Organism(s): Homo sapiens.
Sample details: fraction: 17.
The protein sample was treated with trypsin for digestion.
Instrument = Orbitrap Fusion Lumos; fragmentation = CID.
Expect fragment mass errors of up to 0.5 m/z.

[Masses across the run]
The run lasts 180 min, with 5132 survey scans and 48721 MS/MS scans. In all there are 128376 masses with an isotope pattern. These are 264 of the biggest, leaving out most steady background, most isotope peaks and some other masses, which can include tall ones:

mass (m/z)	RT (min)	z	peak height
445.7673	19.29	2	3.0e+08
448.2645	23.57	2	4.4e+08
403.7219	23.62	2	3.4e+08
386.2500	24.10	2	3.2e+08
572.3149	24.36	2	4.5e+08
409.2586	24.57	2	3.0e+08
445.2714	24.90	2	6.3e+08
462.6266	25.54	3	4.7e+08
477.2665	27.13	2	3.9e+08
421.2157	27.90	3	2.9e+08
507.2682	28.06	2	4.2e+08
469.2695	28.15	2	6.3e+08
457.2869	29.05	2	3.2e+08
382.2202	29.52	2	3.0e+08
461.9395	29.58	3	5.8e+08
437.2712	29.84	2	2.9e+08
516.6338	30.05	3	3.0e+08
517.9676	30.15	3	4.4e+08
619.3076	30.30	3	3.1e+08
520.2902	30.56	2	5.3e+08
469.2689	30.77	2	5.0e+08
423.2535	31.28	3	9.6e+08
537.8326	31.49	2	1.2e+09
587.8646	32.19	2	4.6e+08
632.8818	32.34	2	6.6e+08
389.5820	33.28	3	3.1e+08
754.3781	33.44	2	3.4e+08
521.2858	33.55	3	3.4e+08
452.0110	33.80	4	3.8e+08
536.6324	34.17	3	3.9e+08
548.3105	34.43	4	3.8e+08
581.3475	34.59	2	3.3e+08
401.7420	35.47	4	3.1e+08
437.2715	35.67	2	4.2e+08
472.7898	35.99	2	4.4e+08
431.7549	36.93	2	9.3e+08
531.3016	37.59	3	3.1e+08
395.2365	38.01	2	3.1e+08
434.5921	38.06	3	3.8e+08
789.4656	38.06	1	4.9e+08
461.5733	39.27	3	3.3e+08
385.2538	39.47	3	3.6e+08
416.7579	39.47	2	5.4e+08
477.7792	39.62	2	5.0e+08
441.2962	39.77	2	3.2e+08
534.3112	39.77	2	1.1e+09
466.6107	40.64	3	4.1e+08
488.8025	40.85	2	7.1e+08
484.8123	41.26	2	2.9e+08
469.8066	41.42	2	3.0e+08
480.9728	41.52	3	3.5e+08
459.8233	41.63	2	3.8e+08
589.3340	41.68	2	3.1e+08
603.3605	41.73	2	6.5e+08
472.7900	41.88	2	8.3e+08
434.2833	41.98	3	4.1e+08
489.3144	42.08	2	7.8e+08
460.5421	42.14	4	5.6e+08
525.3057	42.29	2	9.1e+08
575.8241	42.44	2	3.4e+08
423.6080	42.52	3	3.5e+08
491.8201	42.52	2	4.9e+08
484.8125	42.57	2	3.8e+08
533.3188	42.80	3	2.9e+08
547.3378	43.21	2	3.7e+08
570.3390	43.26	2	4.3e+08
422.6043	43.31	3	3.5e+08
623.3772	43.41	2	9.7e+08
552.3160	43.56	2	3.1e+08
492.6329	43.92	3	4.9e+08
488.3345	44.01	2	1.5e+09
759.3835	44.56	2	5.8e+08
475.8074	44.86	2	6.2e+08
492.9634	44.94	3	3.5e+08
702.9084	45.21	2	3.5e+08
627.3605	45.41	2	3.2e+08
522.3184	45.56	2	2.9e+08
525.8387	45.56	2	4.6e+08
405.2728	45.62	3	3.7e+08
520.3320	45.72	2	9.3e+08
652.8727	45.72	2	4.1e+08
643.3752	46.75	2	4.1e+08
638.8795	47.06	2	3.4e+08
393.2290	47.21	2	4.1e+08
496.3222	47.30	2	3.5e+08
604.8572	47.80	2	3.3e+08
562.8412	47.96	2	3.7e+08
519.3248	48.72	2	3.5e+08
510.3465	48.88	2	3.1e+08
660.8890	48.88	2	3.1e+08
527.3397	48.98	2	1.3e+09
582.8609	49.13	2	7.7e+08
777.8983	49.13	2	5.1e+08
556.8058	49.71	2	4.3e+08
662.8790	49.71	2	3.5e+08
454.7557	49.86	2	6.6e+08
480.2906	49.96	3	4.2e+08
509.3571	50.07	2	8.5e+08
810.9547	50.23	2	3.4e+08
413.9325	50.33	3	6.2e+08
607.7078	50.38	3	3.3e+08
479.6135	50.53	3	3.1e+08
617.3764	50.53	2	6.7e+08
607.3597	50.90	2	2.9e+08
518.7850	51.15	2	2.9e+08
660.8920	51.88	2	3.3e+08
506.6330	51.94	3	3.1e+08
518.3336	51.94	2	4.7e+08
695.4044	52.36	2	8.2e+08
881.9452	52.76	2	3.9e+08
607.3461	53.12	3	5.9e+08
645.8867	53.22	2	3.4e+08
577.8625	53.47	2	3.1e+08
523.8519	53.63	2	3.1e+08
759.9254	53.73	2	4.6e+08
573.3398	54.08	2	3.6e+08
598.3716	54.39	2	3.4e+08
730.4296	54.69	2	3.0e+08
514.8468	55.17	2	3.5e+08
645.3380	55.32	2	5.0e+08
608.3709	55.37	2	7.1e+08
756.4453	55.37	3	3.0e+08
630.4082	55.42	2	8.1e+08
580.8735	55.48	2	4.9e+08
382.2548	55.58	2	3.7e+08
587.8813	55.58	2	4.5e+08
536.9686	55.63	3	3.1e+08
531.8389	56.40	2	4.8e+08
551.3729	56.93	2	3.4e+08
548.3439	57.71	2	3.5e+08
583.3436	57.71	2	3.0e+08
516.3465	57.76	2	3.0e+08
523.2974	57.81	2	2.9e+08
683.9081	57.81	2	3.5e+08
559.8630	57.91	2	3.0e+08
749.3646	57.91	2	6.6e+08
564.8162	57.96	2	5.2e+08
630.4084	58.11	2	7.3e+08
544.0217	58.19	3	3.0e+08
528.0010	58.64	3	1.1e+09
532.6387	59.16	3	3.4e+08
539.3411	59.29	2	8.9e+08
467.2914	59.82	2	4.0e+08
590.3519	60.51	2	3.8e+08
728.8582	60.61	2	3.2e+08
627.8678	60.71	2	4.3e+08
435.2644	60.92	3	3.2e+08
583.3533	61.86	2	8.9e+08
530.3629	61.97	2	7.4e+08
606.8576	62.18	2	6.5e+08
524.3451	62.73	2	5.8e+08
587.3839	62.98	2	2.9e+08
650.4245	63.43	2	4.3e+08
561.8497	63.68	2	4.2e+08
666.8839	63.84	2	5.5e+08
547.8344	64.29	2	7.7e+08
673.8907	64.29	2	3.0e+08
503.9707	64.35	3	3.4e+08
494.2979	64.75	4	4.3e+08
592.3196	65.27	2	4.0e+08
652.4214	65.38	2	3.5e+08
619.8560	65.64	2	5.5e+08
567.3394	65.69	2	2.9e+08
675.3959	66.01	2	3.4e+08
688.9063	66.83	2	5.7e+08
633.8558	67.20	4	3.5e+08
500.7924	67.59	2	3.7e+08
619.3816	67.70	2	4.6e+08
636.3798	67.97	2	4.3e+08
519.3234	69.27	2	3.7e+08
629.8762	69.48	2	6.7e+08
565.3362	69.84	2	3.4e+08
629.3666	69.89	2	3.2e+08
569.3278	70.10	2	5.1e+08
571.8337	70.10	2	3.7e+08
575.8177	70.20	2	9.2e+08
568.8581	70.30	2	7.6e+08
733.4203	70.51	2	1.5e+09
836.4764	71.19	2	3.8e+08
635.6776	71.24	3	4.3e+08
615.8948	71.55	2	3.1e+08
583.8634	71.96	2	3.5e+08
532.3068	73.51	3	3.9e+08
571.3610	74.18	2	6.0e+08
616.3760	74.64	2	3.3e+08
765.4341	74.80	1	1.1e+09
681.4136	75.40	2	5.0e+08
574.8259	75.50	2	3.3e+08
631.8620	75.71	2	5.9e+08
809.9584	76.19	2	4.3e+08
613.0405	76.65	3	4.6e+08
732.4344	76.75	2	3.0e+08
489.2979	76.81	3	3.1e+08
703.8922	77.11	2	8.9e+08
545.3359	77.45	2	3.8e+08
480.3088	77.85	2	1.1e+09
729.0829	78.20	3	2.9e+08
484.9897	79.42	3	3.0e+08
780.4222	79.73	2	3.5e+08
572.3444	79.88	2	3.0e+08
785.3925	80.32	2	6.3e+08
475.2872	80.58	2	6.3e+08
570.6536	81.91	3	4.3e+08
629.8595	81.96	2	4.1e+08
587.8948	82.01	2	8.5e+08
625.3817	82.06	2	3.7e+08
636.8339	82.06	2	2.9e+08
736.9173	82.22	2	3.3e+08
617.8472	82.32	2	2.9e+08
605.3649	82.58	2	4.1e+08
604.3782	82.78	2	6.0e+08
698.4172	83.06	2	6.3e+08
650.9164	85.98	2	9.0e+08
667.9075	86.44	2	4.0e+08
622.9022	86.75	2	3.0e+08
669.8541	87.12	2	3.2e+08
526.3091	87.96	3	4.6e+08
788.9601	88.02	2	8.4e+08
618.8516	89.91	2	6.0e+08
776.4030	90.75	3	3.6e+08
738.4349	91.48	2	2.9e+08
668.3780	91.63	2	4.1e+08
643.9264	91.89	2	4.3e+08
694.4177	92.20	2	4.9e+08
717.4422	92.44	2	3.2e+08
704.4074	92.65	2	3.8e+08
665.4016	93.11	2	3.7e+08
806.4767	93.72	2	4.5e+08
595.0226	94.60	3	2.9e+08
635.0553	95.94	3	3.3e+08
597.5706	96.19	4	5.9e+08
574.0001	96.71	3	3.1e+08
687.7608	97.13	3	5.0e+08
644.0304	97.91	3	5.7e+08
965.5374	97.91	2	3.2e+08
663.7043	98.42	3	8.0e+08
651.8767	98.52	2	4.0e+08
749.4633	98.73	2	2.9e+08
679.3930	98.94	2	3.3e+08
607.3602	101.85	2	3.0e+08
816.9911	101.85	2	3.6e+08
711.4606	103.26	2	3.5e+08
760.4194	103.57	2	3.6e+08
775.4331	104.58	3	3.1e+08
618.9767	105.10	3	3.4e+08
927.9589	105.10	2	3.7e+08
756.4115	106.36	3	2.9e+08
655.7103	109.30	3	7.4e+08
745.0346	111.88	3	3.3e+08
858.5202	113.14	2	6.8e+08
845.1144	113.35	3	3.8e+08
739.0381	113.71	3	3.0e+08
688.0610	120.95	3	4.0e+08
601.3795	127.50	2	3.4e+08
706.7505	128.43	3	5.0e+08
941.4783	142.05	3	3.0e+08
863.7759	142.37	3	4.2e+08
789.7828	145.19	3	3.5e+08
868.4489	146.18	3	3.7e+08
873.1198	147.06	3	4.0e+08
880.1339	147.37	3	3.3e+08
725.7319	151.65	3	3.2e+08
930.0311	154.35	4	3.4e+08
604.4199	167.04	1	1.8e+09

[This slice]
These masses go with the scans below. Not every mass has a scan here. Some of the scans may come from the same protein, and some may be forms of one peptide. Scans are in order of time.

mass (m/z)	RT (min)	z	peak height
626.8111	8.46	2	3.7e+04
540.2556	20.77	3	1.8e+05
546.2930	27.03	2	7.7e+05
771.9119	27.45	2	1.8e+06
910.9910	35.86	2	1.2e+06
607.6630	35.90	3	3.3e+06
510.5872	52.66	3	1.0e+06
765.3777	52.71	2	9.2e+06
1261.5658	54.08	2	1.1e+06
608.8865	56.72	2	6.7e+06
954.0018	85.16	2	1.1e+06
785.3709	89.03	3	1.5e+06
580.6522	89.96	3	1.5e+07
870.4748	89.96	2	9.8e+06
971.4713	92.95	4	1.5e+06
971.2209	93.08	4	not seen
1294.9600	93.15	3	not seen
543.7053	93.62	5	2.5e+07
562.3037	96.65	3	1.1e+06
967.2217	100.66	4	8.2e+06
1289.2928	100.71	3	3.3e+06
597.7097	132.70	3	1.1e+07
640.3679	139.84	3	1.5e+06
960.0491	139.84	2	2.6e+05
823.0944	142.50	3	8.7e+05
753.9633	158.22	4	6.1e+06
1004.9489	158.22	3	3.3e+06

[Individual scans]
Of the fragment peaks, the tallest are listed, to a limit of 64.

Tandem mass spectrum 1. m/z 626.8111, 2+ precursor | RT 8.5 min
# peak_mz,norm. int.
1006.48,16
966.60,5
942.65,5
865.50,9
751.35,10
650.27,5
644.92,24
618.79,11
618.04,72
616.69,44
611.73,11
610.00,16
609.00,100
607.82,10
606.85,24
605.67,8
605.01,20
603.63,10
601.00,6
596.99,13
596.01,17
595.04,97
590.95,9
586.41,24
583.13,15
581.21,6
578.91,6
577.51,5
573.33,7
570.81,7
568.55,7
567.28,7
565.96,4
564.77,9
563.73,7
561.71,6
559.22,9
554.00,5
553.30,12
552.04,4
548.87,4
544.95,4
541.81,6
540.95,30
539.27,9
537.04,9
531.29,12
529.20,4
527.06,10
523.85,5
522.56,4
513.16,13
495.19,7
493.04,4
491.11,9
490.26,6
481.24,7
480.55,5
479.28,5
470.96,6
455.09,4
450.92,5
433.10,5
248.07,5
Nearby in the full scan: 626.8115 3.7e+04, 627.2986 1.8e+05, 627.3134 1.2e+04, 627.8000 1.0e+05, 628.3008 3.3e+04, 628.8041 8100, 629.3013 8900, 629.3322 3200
Fragment annotation: nothing assigned
Best candidate: unassigned

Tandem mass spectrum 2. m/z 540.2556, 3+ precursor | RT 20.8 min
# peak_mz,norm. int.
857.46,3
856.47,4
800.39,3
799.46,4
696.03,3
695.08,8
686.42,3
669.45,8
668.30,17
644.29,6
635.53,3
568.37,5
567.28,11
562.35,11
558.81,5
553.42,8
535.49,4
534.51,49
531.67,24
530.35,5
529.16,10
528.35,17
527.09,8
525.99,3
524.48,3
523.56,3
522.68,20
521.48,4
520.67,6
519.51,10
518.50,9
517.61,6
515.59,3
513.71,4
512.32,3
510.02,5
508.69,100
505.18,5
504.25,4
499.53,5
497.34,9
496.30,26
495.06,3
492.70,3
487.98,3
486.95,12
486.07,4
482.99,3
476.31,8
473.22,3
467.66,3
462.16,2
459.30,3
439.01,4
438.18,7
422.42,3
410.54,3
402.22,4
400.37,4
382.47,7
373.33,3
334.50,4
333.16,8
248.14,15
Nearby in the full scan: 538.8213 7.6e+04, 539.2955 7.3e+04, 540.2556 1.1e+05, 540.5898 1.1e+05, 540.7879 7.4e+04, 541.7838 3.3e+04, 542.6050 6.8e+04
Fragment annotation:
y3: 333.16
y4: 496.30
y4 isotope: 497.34
b8^2+ or y10-18^2+: 527.09
precursor-18^3+: 534.51
b9-18^2+: 553.42
b9^2+: 562.35
y5: 567.28
y5 isotope: 568.37
y6: 668.30
y6 isotope: 669.45
y7: 799.46
y7 isotope: 800.39
y8: 856.47
Best candidate: [+229.1629]-C[+57.0215]ASQSGMTAYGTR (prob. 80%)
Protein: Calponin-2 (CNN2, Q99439), if the peptide is right

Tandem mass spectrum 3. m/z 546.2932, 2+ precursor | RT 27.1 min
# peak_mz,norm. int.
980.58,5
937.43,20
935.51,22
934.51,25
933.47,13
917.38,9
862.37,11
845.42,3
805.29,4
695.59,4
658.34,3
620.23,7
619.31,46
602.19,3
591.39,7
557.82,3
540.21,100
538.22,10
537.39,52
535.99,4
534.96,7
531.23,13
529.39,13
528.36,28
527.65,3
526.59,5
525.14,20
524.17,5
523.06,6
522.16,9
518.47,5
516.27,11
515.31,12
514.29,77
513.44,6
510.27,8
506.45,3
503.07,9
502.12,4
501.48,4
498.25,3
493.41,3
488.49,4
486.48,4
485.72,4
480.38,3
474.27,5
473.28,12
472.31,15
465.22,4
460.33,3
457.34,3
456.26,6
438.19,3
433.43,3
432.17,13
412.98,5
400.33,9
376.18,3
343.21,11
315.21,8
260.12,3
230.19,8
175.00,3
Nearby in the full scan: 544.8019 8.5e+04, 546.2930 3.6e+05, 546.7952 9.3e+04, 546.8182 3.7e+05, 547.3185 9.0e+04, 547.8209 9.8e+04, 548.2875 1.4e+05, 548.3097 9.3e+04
Fragment annotation:
y1: 175.00
y4: 376.18
y5-17: 456.26
y5-17 isotope: 457.34
b4: 472.31
precursor-18^2+: 537.39
a5: 591.39
b5: 619.31
y9: 805.29
b9: 917.38
Best candidate: [+229.1629]-GGGAFPGGSR (prob. 99%)
Protein: A-kinase anchor protein 8-like (AKAP8L, Q9ULX6)

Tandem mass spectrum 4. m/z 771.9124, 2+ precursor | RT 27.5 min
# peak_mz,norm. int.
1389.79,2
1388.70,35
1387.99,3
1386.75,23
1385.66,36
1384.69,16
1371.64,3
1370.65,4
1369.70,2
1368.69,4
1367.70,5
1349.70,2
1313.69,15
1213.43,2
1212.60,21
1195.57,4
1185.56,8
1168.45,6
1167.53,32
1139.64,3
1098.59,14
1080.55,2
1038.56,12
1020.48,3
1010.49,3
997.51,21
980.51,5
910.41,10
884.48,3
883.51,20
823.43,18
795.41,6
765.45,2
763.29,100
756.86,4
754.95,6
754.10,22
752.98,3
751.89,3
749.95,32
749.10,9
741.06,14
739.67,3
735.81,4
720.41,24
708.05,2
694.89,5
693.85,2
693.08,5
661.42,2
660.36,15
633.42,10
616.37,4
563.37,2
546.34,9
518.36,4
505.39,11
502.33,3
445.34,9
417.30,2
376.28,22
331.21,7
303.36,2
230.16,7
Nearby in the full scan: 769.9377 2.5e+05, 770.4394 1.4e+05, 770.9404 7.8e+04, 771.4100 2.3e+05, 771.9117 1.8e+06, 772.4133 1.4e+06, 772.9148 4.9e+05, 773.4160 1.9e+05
Fragment annotation:
a1: 303.36
b1: 331.21
y1: 376.28
a2: 417.30
b2: 445.34
y2: 505.39
a3: 518.36
b3: 546.34
y3-17: 616.37
y3: 633.42
b4: 660.36
b4 isotope: 661.42
y4: 720.41
precursor-18^2+: 763.29
a5: 795.41
b5: 823.43
y5: 883.51
y5 isotope: 884.48
b6: 910.41
y6-17: 980.51
y6: 997.51
a7: 1010.49
b7-18: 1020.48
b7: 1038.56
y7-18: 1080.55
y7: 1098.59
a8: 1139.64
b8: 1167.53
b8 isotope: 1168.45
y8-17: 1195.57
y8: 1212.60
y8 isotope: 1213.43
Best candidate: [+229.1629]-TNTNYSQEK[+229.1629] (prob. 99%)
Protein: RNA polymerase II elongation factor ELL (ELL, P55199)

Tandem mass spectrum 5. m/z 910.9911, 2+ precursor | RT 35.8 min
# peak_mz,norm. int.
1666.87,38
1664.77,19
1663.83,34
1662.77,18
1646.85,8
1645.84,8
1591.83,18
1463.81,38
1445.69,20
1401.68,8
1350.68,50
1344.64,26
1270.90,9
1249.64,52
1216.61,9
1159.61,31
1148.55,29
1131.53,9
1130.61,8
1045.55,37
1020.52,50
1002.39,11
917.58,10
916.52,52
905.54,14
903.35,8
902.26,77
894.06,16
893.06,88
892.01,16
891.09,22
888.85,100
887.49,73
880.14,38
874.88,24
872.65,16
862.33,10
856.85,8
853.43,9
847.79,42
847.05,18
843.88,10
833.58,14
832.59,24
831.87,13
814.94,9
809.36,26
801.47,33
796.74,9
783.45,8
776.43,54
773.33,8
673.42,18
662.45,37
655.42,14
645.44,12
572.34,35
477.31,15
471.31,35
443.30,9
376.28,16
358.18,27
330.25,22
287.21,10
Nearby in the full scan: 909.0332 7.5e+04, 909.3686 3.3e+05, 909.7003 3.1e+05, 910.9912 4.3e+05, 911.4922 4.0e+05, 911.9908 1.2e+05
Fragment annotation:
b1: 287.21
a2: 330.25
b2: 358.18
y1: 376.28
a3: 443.30
b3: 471.31
y2: 477.31
b4: 572.34
a5: 645.44
b5-18: 655.42
y4: 662.45
b5: 673.42
a6: 773.33
y5: 776.43
b6-18: 783.45
b6: 801.47
precursor-18^2+: 902.26
y6: 905.54
b7: 916.52
b7 isotope: 917.58
y7: 1020.52
b8: 1045.55
y8-18: 1130.61
y8-17: 1131.53
y8: 1148.55
b9: 1159.61
b10: 1216.61
y9: 1249.64
b11: 1344.64
y10: 1350.68
b12: 1445.69
y11: 1463.81
Best candidate: [+229.1629]-GALTTQDENGQTK[+229.1629] (prob. 99%)
Protein: A-kinase anchor protein 8-like (AKAP8L, Q9ULX6)

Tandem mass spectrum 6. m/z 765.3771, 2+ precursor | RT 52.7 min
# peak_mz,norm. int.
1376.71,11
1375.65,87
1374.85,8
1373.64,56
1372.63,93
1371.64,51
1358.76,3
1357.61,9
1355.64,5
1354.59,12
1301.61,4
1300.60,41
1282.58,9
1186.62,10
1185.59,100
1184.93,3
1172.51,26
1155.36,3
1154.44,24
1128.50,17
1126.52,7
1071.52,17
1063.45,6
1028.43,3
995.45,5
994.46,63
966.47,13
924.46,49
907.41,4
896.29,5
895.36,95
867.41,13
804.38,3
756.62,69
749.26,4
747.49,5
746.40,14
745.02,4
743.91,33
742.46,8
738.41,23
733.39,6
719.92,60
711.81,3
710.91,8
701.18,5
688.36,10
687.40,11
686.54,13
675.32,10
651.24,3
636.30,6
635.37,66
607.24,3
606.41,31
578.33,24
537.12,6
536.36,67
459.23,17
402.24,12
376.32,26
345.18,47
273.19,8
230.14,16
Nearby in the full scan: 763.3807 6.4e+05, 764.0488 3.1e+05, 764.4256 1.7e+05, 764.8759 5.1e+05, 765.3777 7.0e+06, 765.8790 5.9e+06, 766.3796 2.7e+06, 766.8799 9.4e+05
Fragment annotation:
b1: 345.18
y1: 376.32
b2: 402.24
b3: 459.23
y2: 536.36
a4: 578.33
b4: 606.41
b4 isotope: 607.24
y3: 635.37
y3 isotope: 636.30
y4-18: 746.40
precursor-18^2+: 756.62
a6: 867.41
b6: 895.36
b6 isotope: 896.29
y5-17: 907.41
y5: 924.46
a7: 966.47
b7: 994.46
b7 isotope: 995.45
y6: 1071.52
a8: 1126.52
y7: 1128.50
b8: 1154.44
b8 isotope: 1155.36
y8: 1185.59
y8 isotope: 1186.62
Best candidate: [+229.1629]-DGGFC[+57.0215]EVC[+57.0215]K[+229.1629] (prob. 99%)
Protein: Prosaposin (PSAP, P07602)

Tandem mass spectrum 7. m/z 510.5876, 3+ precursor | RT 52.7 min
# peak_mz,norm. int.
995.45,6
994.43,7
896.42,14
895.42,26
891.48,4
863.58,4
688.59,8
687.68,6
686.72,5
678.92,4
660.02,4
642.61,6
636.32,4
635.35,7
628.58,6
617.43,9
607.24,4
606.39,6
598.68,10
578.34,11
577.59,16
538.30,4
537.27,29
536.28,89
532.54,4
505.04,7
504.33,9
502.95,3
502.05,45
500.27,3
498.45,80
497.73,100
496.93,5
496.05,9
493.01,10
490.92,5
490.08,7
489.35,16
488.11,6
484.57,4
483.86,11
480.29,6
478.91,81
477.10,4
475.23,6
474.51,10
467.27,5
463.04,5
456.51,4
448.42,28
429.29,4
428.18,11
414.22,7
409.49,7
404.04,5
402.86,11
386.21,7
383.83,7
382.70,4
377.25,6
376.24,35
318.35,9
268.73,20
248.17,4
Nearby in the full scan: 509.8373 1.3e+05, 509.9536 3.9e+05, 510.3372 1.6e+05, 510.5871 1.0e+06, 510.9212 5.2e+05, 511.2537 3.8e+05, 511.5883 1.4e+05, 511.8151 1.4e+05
Same neutral mass as scan 6, at another charge and at about the same time. Recurring here: scan 6's b4, b6, b7, y1, y2 and y3.
Fragment annotation:
y2^2+: 268.73
y3^2+: 318.35
y1: 376.24
y1 isotope: 377.25
y4^2+: 382.70
b5^2+: 383.83
b6^2+: 448.42
b7^2+: 497.73
y2: 536.28
y2 isotope: 537.27
b8^2+: 577.59
b4: 606.39
y3-18: 617.43
y3: 635.35
y3 isotope: 636.32
b6: 895.42
b6 isotope: 896.42
b7: 994.43
Best candidate: [+229.1629]-DGGFC[+57.0215]EVC[+57.0215]K[+229.1629] (prob. 99%)
Protein: Prosaposin (PSAP, P07602)

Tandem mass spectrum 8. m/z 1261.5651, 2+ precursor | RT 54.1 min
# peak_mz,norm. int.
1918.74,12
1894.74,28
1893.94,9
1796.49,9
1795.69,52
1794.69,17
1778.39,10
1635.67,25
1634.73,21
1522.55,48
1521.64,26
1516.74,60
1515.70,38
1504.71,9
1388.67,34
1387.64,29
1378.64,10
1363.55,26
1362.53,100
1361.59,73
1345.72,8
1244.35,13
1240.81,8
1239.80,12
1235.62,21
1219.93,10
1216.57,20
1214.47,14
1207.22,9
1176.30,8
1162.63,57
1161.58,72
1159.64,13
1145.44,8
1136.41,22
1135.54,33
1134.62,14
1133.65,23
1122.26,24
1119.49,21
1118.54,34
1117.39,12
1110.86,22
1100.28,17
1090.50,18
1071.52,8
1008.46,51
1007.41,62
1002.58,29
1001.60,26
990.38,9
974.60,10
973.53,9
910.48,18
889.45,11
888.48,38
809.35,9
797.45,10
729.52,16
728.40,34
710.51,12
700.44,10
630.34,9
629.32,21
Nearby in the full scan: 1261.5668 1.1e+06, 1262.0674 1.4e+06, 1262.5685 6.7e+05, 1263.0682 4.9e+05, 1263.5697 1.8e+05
Fragment annotation:
b4: 629.32
b4 isotope: 630.34
a5: 700.44
b5-18: 710.51
b5: 728.40
b5 isotope: 729.52
y7: 809.35
b6: 888.48
b6 isotope: 889.45
y8: 910.48
a7: 973.53
y9-17: 990.38
b7: 1001.60
y9: 1007.41
y9 isotope: 1008.46
a8: 1133.65
y10: 1135.54
y10 isotope: 1136.41
b8: 1161.58
b8 isotope: 1162.63
y12: 1361.59
b10: 1387.64
b11: 1515.70
y13: 1521.64
y14: 1634.73
y14 isotope: 1635.67
y15: 1794.69
y16: 1893.94
Best candidate: [+229.1629]-NPSTVC[+57.0215]LC[+57.0215]PEQPTC[+57.0215]SNADSR (prob. 90%)
Protein: UPF0488 protein C8orf33 (C8orf33, Q9H7E9)

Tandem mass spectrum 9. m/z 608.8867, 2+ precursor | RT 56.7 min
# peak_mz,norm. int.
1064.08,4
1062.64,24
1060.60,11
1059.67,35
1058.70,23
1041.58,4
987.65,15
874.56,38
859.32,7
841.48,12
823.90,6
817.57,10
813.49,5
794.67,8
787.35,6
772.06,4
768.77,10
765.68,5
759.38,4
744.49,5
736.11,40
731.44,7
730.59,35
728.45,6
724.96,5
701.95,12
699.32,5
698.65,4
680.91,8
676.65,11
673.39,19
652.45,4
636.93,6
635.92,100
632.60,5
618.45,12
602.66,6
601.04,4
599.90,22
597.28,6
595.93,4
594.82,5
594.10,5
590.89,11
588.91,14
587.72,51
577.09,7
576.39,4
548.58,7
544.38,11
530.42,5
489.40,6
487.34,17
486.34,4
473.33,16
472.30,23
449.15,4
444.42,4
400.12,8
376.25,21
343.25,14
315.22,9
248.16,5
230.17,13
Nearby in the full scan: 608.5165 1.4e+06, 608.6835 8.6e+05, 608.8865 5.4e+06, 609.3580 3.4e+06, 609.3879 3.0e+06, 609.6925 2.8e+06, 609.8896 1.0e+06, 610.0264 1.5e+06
Fragment annotation:
a1: 315.22
b1: 343.25
y1: 376.25
y2-17: 472.30
b3: 487.34
y2: 489.40
b4: 544.38
y3: 576.39
precursor-18^2+: 599.90
y4: 673.39
b6: 728.45
y5: 730.59
y5 isotope: 731.44
a7: 813.49
y6: 817.57
b7: 841.48
y7: 874.56
Best candidate: [+229.1629]-LGSGPSIK[+229.1629] (prob. 99%)
Protein: Securin (PTTG1, O95997) (or a close relative)

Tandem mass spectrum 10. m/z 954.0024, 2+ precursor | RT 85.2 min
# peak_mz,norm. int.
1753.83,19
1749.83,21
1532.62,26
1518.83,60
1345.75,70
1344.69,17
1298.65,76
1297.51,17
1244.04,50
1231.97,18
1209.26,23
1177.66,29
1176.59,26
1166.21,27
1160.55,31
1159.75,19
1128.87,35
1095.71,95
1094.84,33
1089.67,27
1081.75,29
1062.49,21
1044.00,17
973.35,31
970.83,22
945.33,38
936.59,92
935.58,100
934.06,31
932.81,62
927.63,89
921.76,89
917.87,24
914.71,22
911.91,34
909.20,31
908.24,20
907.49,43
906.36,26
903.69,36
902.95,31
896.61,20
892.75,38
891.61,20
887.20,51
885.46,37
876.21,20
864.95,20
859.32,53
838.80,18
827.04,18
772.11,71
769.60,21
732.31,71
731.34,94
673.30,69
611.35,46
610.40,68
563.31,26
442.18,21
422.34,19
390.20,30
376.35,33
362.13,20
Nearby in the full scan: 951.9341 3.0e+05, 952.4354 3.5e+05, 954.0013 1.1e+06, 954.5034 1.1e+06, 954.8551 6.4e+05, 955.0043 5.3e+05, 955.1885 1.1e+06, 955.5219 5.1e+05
Fragment annotation:
a1: 362.13
y1: 376.35
b1: 390.20
y3: 610.40
b4: 731.34
y5: 838.80
b5: 859.32
y6: 935.58
precursor-18^2+: 945.33
y8-17: 1159.75
y8: 1176.59
b9: 1297.51
Best candidate: [+229.1629]-C[+57.0215]PEDQLPLDYAK[+229.1629] (prob. 99%)
Protein: TNF receptor-associated factor 4 (TRAF4, Q9BUZ4)

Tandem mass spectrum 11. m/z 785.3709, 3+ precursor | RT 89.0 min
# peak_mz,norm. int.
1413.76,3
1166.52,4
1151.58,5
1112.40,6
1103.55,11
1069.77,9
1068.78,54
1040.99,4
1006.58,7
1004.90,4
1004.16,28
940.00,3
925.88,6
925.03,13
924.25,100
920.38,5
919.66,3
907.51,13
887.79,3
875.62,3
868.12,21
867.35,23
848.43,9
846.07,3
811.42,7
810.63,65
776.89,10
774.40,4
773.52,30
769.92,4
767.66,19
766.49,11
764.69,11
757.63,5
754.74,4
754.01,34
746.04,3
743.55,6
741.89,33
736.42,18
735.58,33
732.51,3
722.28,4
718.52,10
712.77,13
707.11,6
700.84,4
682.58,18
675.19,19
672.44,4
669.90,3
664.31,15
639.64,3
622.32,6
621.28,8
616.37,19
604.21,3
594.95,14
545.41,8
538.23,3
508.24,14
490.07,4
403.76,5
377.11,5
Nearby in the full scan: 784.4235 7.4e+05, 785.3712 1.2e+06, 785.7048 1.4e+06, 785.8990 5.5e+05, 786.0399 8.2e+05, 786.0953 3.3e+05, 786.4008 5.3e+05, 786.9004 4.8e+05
Fragment annotation:
b5^2+: 403.76
y4: 508.24
b8^2+ or b3-18: 545.41
b9^2+: 594.95
y5: 621.28
b10^2+: 675.19
b11^2+: 718.52
y6: 735.58
y6 isotope: 736.42
b12^2+: 754.01
b13^2+: 810.63
y7: 848.43
b14^2+: 867.35
b15^2+: 924.25
b16^2+: 1004.16
y9: 1006.58
b17^2+: 1068.78
y10: 1166.52
Best candidate: [+229.1629]-GEM[+15.9949]SRPGEVC[+57.0215]SALNLC[+57.0215]ESL (prob. 75%) / [+229.1629]-GEMSRP[+15.9949]GEVC[+57.0215]SALNLC[+57.0215]ESL (prob. 20%)
The fragments leave the site open.
Protein: Prosaposin (PSAP, P07602)

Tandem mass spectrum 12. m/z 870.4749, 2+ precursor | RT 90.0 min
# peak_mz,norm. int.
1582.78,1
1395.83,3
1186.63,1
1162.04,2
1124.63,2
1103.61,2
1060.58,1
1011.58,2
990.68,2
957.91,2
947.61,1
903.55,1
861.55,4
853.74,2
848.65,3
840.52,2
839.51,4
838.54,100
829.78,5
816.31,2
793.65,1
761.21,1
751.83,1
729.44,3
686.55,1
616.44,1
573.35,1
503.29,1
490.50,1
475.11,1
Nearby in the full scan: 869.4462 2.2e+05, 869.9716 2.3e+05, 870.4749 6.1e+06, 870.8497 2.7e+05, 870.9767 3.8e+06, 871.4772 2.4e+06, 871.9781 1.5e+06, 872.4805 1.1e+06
Fragment annotation:
b3: 503.29
b4: 616.44
b5: 729.44
b8: 1103.61
y10: 1395.83
Best candidate: [+229.1629]-DGTILC[+57.0215]TLM[+15.9949]NK[+229.1629] (prob. 90%)
Protein: Calponin-2 (CNN2, Q99439)

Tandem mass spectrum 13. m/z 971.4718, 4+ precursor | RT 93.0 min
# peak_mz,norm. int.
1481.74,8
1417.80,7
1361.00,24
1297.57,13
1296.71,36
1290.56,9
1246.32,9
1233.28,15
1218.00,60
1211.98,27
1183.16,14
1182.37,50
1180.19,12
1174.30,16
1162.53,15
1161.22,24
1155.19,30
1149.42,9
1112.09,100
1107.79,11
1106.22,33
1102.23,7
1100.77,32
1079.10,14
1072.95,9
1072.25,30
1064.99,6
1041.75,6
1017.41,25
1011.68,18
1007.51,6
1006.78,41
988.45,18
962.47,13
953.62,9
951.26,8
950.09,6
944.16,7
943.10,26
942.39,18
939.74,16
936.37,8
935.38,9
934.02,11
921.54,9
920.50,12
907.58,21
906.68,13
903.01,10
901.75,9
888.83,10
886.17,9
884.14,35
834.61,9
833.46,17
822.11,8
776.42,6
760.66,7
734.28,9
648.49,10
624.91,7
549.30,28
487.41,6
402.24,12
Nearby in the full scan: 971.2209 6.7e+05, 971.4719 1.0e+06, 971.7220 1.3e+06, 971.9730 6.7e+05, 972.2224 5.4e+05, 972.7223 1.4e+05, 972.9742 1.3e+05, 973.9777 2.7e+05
Fragment annotation:
y4: 402.24
b5^2+: 487.41
y5: 549.30
b7^2+: 624.91
y6: 648.49
y15^2+: 760.66
y7: 776.42
y8: 833.46
y8 isotope: 834.61
b12^2+: 886.17
y9: 920.50
y9 isotope: 921.54
b13^2+: 942.39
b14^2+: 1006.78
b15^2+: 1072.25
b16^2+: 1100.77
y11: 1162.53
b17^2+: 1182.37
y13: 1290.56
b19^2+: 1296.71
b21^2+: 1361.00
b22^2+: 1417.80
b23^2+: 1481.74
Best candidate: [+229.1629]-LGTDK[+229.1629]C[+57.0215]DNSSM[+15.9949]SLQMGYTQGANQSGQVFGLGR with an M+1 precursor (prob. 85%) / [+229.1629]-LGTDK[+229.1629]C[+57.0215]DNSSMSLQM[+15.9949]GYTQGANQSGQVFGLGR with an M+1 precursor (prob. 10%)
The fragments leave the site open.
Protein: Calponin-2 (CNN2, Q99439)

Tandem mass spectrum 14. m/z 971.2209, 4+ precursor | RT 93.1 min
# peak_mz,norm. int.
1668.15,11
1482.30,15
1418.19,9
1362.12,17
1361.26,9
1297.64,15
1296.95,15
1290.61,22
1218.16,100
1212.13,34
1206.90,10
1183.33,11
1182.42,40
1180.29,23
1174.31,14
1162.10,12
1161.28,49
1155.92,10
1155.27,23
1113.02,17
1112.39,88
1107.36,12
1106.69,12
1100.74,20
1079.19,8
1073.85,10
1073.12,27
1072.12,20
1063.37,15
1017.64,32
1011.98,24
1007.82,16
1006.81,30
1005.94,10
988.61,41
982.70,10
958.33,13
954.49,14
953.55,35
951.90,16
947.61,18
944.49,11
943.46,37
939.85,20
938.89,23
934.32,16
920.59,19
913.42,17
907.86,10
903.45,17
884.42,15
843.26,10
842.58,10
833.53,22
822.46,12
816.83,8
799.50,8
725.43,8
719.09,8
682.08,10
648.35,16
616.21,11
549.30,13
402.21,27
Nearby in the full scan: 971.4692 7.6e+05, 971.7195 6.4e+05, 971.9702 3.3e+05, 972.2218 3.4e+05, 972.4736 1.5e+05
Fragment annotation:
y4: 402.21
y5: 549.30
y6: 648.35
b8^2+: 682.08
b9^2+: 725.43
y8: 833.53
y9-17: 903.45
y9: 920.59
b14^2+: 1006.81
b15^2+: 1072.12
b16^2+: 1100.74
b17^2+: 1182.42
y13: 1290.61
b19^2+: 1296.95
Best candidate: [+229.1629]-LGTDK[+229.1629]C[+57.0215]DNSSM[+15.9949]SLQMGYTQGANQSGQVFGLGR (prob. 55%) / [+229.1629]-LGTDK[+229.1629]C[+57.0215]DNSSMSLQM[+15.9949]GYTQGANQSGQVFGLGR (prob. 45%)
The fragments leave the site open.
Protein: Calponin-2 (CNN2, Q99439)

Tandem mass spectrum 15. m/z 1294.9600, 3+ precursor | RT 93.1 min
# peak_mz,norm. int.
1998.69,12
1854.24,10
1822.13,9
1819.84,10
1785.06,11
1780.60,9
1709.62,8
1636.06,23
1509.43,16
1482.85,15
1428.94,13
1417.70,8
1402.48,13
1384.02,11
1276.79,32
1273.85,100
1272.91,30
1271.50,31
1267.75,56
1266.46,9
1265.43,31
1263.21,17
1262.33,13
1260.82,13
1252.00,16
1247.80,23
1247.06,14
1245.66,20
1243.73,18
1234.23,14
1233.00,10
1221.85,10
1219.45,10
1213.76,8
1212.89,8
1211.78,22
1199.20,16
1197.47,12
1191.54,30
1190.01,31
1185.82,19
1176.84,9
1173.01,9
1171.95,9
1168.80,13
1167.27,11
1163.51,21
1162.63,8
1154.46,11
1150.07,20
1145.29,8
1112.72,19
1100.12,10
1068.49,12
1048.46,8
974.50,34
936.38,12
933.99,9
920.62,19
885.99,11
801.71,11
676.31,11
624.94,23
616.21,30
Fragment annotation:
b4: 616.21
b7^2+: 624.94
b12^2+: 885.99
y9: 920.62
y18^2+: 936.38
y10: 1048.46
y21^2+: 1100.12
y11: 1162.63
b18^2+: 1233.00
y24^2+: 1260.82
b22^2+: 1417.70
b31^2+: 1854.24
Best candidate: [+229.1629]-LGTDK[+229.1629]C[+57.0215]DNSSM[+15.9949]SLQMGYTQGANQSGQVFGLGR with an M+1 precursor (prob. 65%) / [+229.1629]-LGTDK[+229.1629]C[+57.0215]DNSSMSLQM[+15.9949]GYTQGANQSGQVFGLGR with an M+1 precursor (prob. 25%)
The fragments leave the site open.
Protein: Calponin-2 (CNN2, Q99439)

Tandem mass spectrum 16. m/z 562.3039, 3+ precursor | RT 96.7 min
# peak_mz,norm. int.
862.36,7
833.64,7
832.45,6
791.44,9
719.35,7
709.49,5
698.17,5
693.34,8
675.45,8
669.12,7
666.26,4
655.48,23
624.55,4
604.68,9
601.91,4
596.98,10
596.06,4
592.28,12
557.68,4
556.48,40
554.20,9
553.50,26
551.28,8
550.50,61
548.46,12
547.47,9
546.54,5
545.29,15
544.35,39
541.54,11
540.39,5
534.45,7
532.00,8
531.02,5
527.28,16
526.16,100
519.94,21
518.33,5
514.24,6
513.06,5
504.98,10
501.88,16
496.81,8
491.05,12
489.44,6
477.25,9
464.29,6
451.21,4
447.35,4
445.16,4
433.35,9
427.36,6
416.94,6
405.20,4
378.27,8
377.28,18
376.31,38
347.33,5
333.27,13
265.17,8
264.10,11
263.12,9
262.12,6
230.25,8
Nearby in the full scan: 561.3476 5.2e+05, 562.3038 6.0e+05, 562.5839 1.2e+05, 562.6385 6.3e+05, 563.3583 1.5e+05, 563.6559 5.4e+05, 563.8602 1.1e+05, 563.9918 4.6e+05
Fragment annotation:
y1: 376.31
y5^2+: 427.36
y2: 477.25
b6^2+: 496.81
y7^2+: 541.54
b7^2+: 547.47
precursor-18^3+: 556.48
y3: 592.28
b8^2+: 604.68
b9^2+: 655.48
y4: 693.34
b4: 719.35
b5: 832.45
Best candidate: [+229.1629]-NIFDLC[+57.0215]TDTK[+229.1629] (prob. 99%)
Protein: DDB1- and CUL4-associated factor 1 (DCAF1, Q9Y4B6)

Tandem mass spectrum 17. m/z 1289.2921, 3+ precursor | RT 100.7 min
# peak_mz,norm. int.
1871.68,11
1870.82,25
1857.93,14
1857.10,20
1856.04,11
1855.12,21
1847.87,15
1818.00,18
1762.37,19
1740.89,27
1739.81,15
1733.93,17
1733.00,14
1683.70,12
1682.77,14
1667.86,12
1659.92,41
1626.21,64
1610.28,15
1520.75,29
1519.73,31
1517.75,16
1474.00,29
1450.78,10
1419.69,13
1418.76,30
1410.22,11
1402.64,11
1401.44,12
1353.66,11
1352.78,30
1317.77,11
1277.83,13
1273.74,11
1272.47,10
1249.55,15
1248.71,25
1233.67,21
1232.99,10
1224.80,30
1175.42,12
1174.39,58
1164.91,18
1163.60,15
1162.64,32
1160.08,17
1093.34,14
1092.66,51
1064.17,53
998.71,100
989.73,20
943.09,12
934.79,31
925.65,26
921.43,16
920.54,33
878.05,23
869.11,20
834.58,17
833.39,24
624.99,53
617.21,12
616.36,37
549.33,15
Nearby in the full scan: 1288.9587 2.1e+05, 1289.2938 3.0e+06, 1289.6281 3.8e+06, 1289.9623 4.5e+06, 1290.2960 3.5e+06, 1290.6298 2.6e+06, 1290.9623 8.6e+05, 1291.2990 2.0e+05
Fragment annotation:
y5: 549.33
b4: 616.36
b4 isotope: 617.21
b7^2+: 624.99
b12^2+: 878.05
y9: 920.54
y9 isotope: 921.43
b13^2+: 934.79
b14^2+: 998.71
b15^2+: 1064.17
b16^2+: 1092.66
y11: 1162.64
y11 isotope: 1163.60
b17^2+: 1174.39
b18^2+: 1224.80
y12: 1233.67
b7: 1248.71
b7 isotope: 1249.55
y13-17: 1273.74
b21^2+: 1352.78
y14: 1418.76
y14 isotope: 1419.69
b23^2+: 1474.00
y15: 1519.73
y15 isotope: 1520.75
y28^2+: 1626.21
b11: 1667.86
y16: 1682.77
y16 isotope: 1683.70
b28^2+: 1733.00
y30^2+: 1733.93
y17: 1739.81
y31^2+: 1762.37
b30^2+: 1818.00
y18: 1870.82
y18 isotope: 1871.68
Best candidate: [+229.1629]-LGTDK[+229.1629]C[+57.0215]DNSSMSLQMGYTQGANQSGQVFGLGR (prob. 99%)
Protein: Calponin-2 (CNN2, Q99439)

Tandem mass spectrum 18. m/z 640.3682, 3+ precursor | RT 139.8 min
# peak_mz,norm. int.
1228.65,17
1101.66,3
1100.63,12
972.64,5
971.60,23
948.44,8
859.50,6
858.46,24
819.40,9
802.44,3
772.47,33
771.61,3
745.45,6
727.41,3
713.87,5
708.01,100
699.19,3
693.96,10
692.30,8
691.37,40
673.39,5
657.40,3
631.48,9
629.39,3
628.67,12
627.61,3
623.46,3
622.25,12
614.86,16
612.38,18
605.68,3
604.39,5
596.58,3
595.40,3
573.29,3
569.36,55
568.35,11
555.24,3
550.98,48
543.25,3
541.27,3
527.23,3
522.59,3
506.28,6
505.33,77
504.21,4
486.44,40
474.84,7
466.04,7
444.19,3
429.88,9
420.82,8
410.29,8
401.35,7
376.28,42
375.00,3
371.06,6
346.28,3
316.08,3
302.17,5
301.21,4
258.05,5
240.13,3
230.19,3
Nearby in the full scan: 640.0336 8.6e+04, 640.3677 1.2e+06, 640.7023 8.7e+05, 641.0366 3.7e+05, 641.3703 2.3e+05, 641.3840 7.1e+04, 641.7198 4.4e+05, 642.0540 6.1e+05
Fragment annotation:
b1: 301.21
y3^2+: 346.28
y1: 376.28
y4^2+: 410.29
b6-18^2+: 420.82
b6^2+: 429.88
y5^2+: 474.84
b7^2+: 486.44
y2: 505.33
y2 isotope: 506.28
b3: 543.25
b8^2+: 550.98
b9^2+: 614.86
y3-18: 673.39
y3: 691.37
y3 isotope: 692.30
b10^2+: 708.01
b5-18: 727.41
b11^2+: 772.47
y4-17: 802.44
y4: 819.40
b6: 858.46
b6 isotope: 859.50
y5: 948.44
b7: 971.60
b7 isotope: 972.64
b8: 1100.63
b8 isotope: 1101.66
b9: 1228.65
Best candidate: [+229.1629]-AELTTLLEQWEK[+229.1629] (prob. 99%)
Protein: DDB1- and CUL4-associated factor 1 (DCAF1, Q9Y4B6)

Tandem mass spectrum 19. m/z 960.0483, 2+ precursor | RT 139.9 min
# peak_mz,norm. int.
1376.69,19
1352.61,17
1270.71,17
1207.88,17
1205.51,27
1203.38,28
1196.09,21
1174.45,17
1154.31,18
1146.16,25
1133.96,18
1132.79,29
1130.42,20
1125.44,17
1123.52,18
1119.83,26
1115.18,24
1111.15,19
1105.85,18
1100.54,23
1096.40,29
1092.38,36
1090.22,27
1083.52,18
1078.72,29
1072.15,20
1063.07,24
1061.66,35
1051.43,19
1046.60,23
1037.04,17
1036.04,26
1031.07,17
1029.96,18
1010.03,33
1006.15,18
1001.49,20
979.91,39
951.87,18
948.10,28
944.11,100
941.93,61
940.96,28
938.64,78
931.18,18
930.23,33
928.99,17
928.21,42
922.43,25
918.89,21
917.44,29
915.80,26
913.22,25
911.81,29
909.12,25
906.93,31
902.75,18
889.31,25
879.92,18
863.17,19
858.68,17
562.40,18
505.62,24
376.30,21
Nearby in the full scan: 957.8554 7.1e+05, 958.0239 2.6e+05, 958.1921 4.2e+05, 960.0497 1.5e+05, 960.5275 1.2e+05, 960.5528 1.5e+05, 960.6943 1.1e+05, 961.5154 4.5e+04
The same neutral mass as scan 18, at another charge and at about the same time. Shared peaks include scan 18's b6, b8 and y1.
Fragment annotation:
y1: 376.30
b6: 858.68
y6: 1061.66
b8: 1100.54
y9: 1376.69
Best candidate: [+229.1629]-AELTTLLEQWEK[+229.1629] (prob. 90%)
Protein: DDB1- and CUL4-associated factor 1 (DCAF1, Q9Y4B6)

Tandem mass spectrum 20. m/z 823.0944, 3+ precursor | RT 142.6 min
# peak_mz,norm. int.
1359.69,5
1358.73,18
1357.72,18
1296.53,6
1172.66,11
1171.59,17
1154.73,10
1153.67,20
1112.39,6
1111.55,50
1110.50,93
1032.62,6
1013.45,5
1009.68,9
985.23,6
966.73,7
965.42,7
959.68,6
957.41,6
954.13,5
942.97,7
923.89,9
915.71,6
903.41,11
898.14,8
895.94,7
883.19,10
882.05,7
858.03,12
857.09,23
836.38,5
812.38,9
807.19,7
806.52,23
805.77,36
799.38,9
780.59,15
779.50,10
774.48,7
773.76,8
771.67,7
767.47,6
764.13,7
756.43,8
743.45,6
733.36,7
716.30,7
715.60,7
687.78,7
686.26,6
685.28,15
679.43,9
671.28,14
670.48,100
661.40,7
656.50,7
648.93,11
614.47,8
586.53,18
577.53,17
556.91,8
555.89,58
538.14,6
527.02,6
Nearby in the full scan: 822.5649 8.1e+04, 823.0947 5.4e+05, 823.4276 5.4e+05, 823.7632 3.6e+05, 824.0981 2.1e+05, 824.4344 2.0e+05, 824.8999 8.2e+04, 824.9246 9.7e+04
Fragment annotation:
y4: 538.14
y10^2+: 555.89
b4: 614.47
y11^2+: 648.93
b10-18^2+: 670.48
b10^2+: 679.43
y5: 685.28
y5 isotope: 686.26
b13^2+: 805.77
b6: 812.38
b15-18^2+: 883.19
b16^2+: 965.42
y9: 1013.45
y10: 1110.50
y10 isotope: 1111.55
b9-18: 1153.67
b9-18 isotope: 1154.73
b9: 1171.59
b9 isotope: 1172.66
y11: 1296.53
b10: 1357.72
b10 isotope: 1358.73
Best candidate: [+229.1629]-LLGTPTEETWPGVTAFSEFR (prob. 99%)
Protein: Cyclin-dependent kinase 18 (CDK18, Q07002)

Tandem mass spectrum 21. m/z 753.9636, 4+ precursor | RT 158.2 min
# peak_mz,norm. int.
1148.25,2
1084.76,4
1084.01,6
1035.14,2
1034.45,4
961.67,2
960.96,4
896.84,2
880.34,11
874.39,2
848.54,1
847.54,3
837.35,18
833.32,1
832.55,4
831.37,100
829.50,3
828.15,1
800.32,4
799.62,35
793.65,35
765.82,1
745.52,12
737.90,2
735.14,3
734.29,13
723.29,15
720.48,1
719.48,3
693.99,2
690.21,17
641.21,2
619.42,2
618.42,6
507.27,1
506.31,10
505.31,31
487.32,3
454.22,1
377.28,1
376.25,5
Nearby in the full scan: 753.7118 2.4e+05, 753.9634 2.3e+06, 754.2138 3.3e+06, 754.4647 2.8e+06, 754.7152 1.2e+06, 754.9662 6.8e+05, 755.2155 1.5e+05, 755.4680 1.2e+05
Fragment annotation:
y1: 376.25
y1 isotope: 377.28
y2-18: 487.32
y2: 505.31
y2 isotope: 506.31
y3: 618.42
y3 isotope: 619.42
y4: 719.48
y4 isotope: 720.48
b10^2+: 734.29
b3: 799.62
y5-18: 829.50
y5: 847.54
y5 isotope: 848.54
b15^2+: 1034.45
Best candidate: [+229.1629]-VLK[+229.1629]PLLSGSIPVEQFVQTLEK[+229.1629] (prob. 99%)
Protein: Integrator complex subunit 9 (INTS9, Q9NV88)

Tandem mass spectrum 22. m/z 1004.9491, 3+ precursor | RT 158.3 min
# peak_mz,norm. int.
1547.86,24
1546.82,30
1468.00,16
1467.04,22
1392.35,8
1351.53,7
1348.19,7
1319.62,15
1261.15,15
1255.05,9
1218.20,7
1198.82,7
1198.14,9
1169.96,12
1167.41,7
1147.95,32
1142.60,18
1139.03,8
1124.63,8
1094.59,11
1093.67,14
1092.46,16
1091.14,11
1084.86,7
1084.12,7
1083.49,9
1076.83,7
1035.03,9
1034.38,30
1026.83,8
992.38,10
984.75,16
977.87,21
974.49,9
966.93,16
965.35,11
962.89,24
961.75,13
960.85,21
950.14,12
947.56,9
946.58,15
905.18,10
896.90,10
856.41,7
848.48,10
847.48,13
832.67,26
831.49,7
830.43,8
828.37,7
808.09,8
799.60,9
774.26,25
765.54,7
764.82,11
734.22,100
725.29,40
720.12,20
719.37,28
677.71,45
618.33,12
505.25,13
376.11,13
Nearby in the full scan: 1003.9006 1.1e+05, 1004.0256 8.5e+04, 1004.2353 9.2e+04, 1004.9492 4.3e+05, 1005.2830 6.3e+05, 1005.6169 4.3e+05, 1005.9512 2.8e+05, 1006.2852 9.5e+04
Same neutral mass as scan 21, at another charge and at about the same time. Shared peaks include that scan's b3, b10^2+, b15^2+, y1, y2, y3, y4 and y5.
Fragment annotation:
y1: 376.11
y2: 505.25
y3: 618.33
b9^2+: 677.71
y4: 719.37
y10^2+: 725.29
b10^2+: 734.22
y11^2+ or b11-17^2+: 774.26
b3: 799.60
y12^2+ or y5-17: 830.43
y5: 847.48
b13^2+: 896.90
y6: 946.58
y6 isotope: 947.56
b14^2+: 960.85
b15^2+: 1034.38
b16^2+: 1083.49
b17^2+: 1147.95
b18^2+: 1198.14
b19^2+: 1255.05
b20^2+: 1319.62
b10: 1467.04
b10 isotope: 1468.00
y11: 1546.82
y11 isotope: 1547.86
Best candidate: [+229.1629]-VLK[+229.1629]PLLSGSIPVEQFVQTLEK[+229.1629] (prob. 99%)
Protein: Integrator complex subunit 9 (INTS9, Q9NV88)

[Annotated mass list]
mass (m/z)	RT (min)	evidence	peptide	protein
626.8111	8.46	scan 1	unknown	-
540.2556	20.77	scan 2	[+229.1629]-C[+57.0215]ASQSGMTAYGTR (uncertain)	CNN2, if the peptide is right
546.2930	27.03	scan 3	[+229.1629]-GGGAFPGGSR	AKAP8L
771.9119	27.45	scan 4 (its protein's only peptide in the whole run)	[+229.1629]-TNTNYSQEK[+229.1629]	ELL (rests on one peptide)
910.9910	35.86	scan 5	[+229.1629]-GALTTQDENGQTK[+229.1629]	AKAP8L
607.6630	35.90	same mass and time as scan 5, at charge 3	[+229.1629]-GALTTQDENGQTK[+229.1629]	AKAP8L
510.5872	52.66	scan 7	[+229.1629]-DGGFC[+57.0215]EVC[+57.0215]K[+229.1629]	PSAP
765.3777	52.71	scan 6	[+229.1629]-DGGFC[+57.0215]EVC[+57.0215]K[+229.1629]	PSAP
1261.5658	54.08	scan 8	[+229.1629]-NPSTVC[+57.0215]LC[+57.0215]PEQPTC[+57.0215]SNADSR	C8orf33
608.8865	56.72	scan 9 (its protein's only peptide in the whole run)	[+229.1629]-LGSGPSIK[+229.1629]	PTTG1 (or a close relative) (rests on one peptide)
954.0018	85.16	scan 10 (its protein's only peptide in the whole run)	[+229.1629]-C[+57.0215]PEDQLPLDYAK[+229.1629]	TRAF4 (rests on one peptide)
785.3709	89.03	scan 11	[+229.1629]-GEM[+15.9949]SRPGEVC[+57.0215]SALNLC[+57.0215]ESL (site uncertain)	PSAP
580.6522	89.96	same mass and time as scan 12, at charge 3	[+229.1629]-DGTILC[+57.0215]TLM[+15.9949]NK[+229.1629]	CNN2
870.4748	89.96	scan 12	[+229.1629]-DGTILC[+57.0215]TLM[+15.9949]NK[+229.1629]	CNN2
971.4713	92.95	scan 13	[+229.1629]-LGTDK[+229.1629]C[+57.0215]DNSSM[+15.9949]SLQMGYTQGANQSGQVFGLGR with an M+1 precursor (site uncertain)	CNN2
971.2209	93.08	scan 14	[+229.1629]-LGTDK[+229.1629]C[+57.0215]DNSSM[+15.9949]SLQMGYTQGANQSGQVFGLGR (site uncertain)	CNN2
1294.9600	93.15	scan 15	[+229.1629]-LGTDK[+229.1629]C[+57.0215]DNSSM[+15.9949]SLQMGYTQGANQSGQVFGLGR with an M+1 precursor (site uncertain)	CNN2
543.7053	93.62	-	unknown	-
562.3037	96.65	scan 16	[+229.1629]-NIFDLC[+57.0215]TDTK[+229.1629]	DCAF1
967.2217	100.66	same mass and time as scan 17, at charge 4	[+229.1629]-LGTDK[+229.1629]C[+57.0215]DNSSMSLQMGYTQGANQSGQVFGLGR	CNN2
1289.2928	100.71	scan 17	[+229.1629]-LGTDK[+229.1629]C[+57.0215]DNSSMSLQMGYTQGANQSGQVFGLGR	CNN2
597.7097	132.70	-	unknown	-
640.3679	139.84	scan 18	[+229.1629]-AELTTLLEQWEK[+229.1629]	DCAF1
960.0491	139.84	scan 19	[+229.1629]-AELTTLLEQWEK[+229.1629]	DCAF1
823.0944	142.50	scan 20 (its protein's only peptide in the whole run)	[+229.1629]-LLGTPTEETWPGVTAFSEFR	CDK18 (rests on one peptide)
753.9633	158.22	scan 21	[+229.1629]-VLK[+229.1629]PLLSGSIPVEQFVQTLEK[+229.1629]	INTS9
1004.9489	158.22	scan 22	[+229.1629]-VLK[+229.1629]PLLSGSIPVEQFVQTLEK[+229.1629]	INTS9

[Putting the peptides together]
- Scans 3 and 5: 2 peptides of A-kinase anchor protein 8-like (AKAP8L, Q9ULX6). These scans cover residues 238-247 and 350-362 of its 646 residues.
- Scans 6, 7 and 11: 2 peptides of Prosaposin (PSAP, P07602). These scans cover residues 123-141 and 405-413 of its 524 residues.
- Scans 12, 13, 14, 15 and 17: 2 peptides of Calponin-2 (CNN2, Q99439). These scans cover residues 56-66 and 235-266 of its 309 residues. Scan 2 may belong here too.
- Scans 16, 18 and 19: 2 peptides of DDB1- and CUL4-associated factor 1 (DCAF1, Q9Y4B6). These scans cover residues 12-23 and 1353-1362 of its 1507 residues.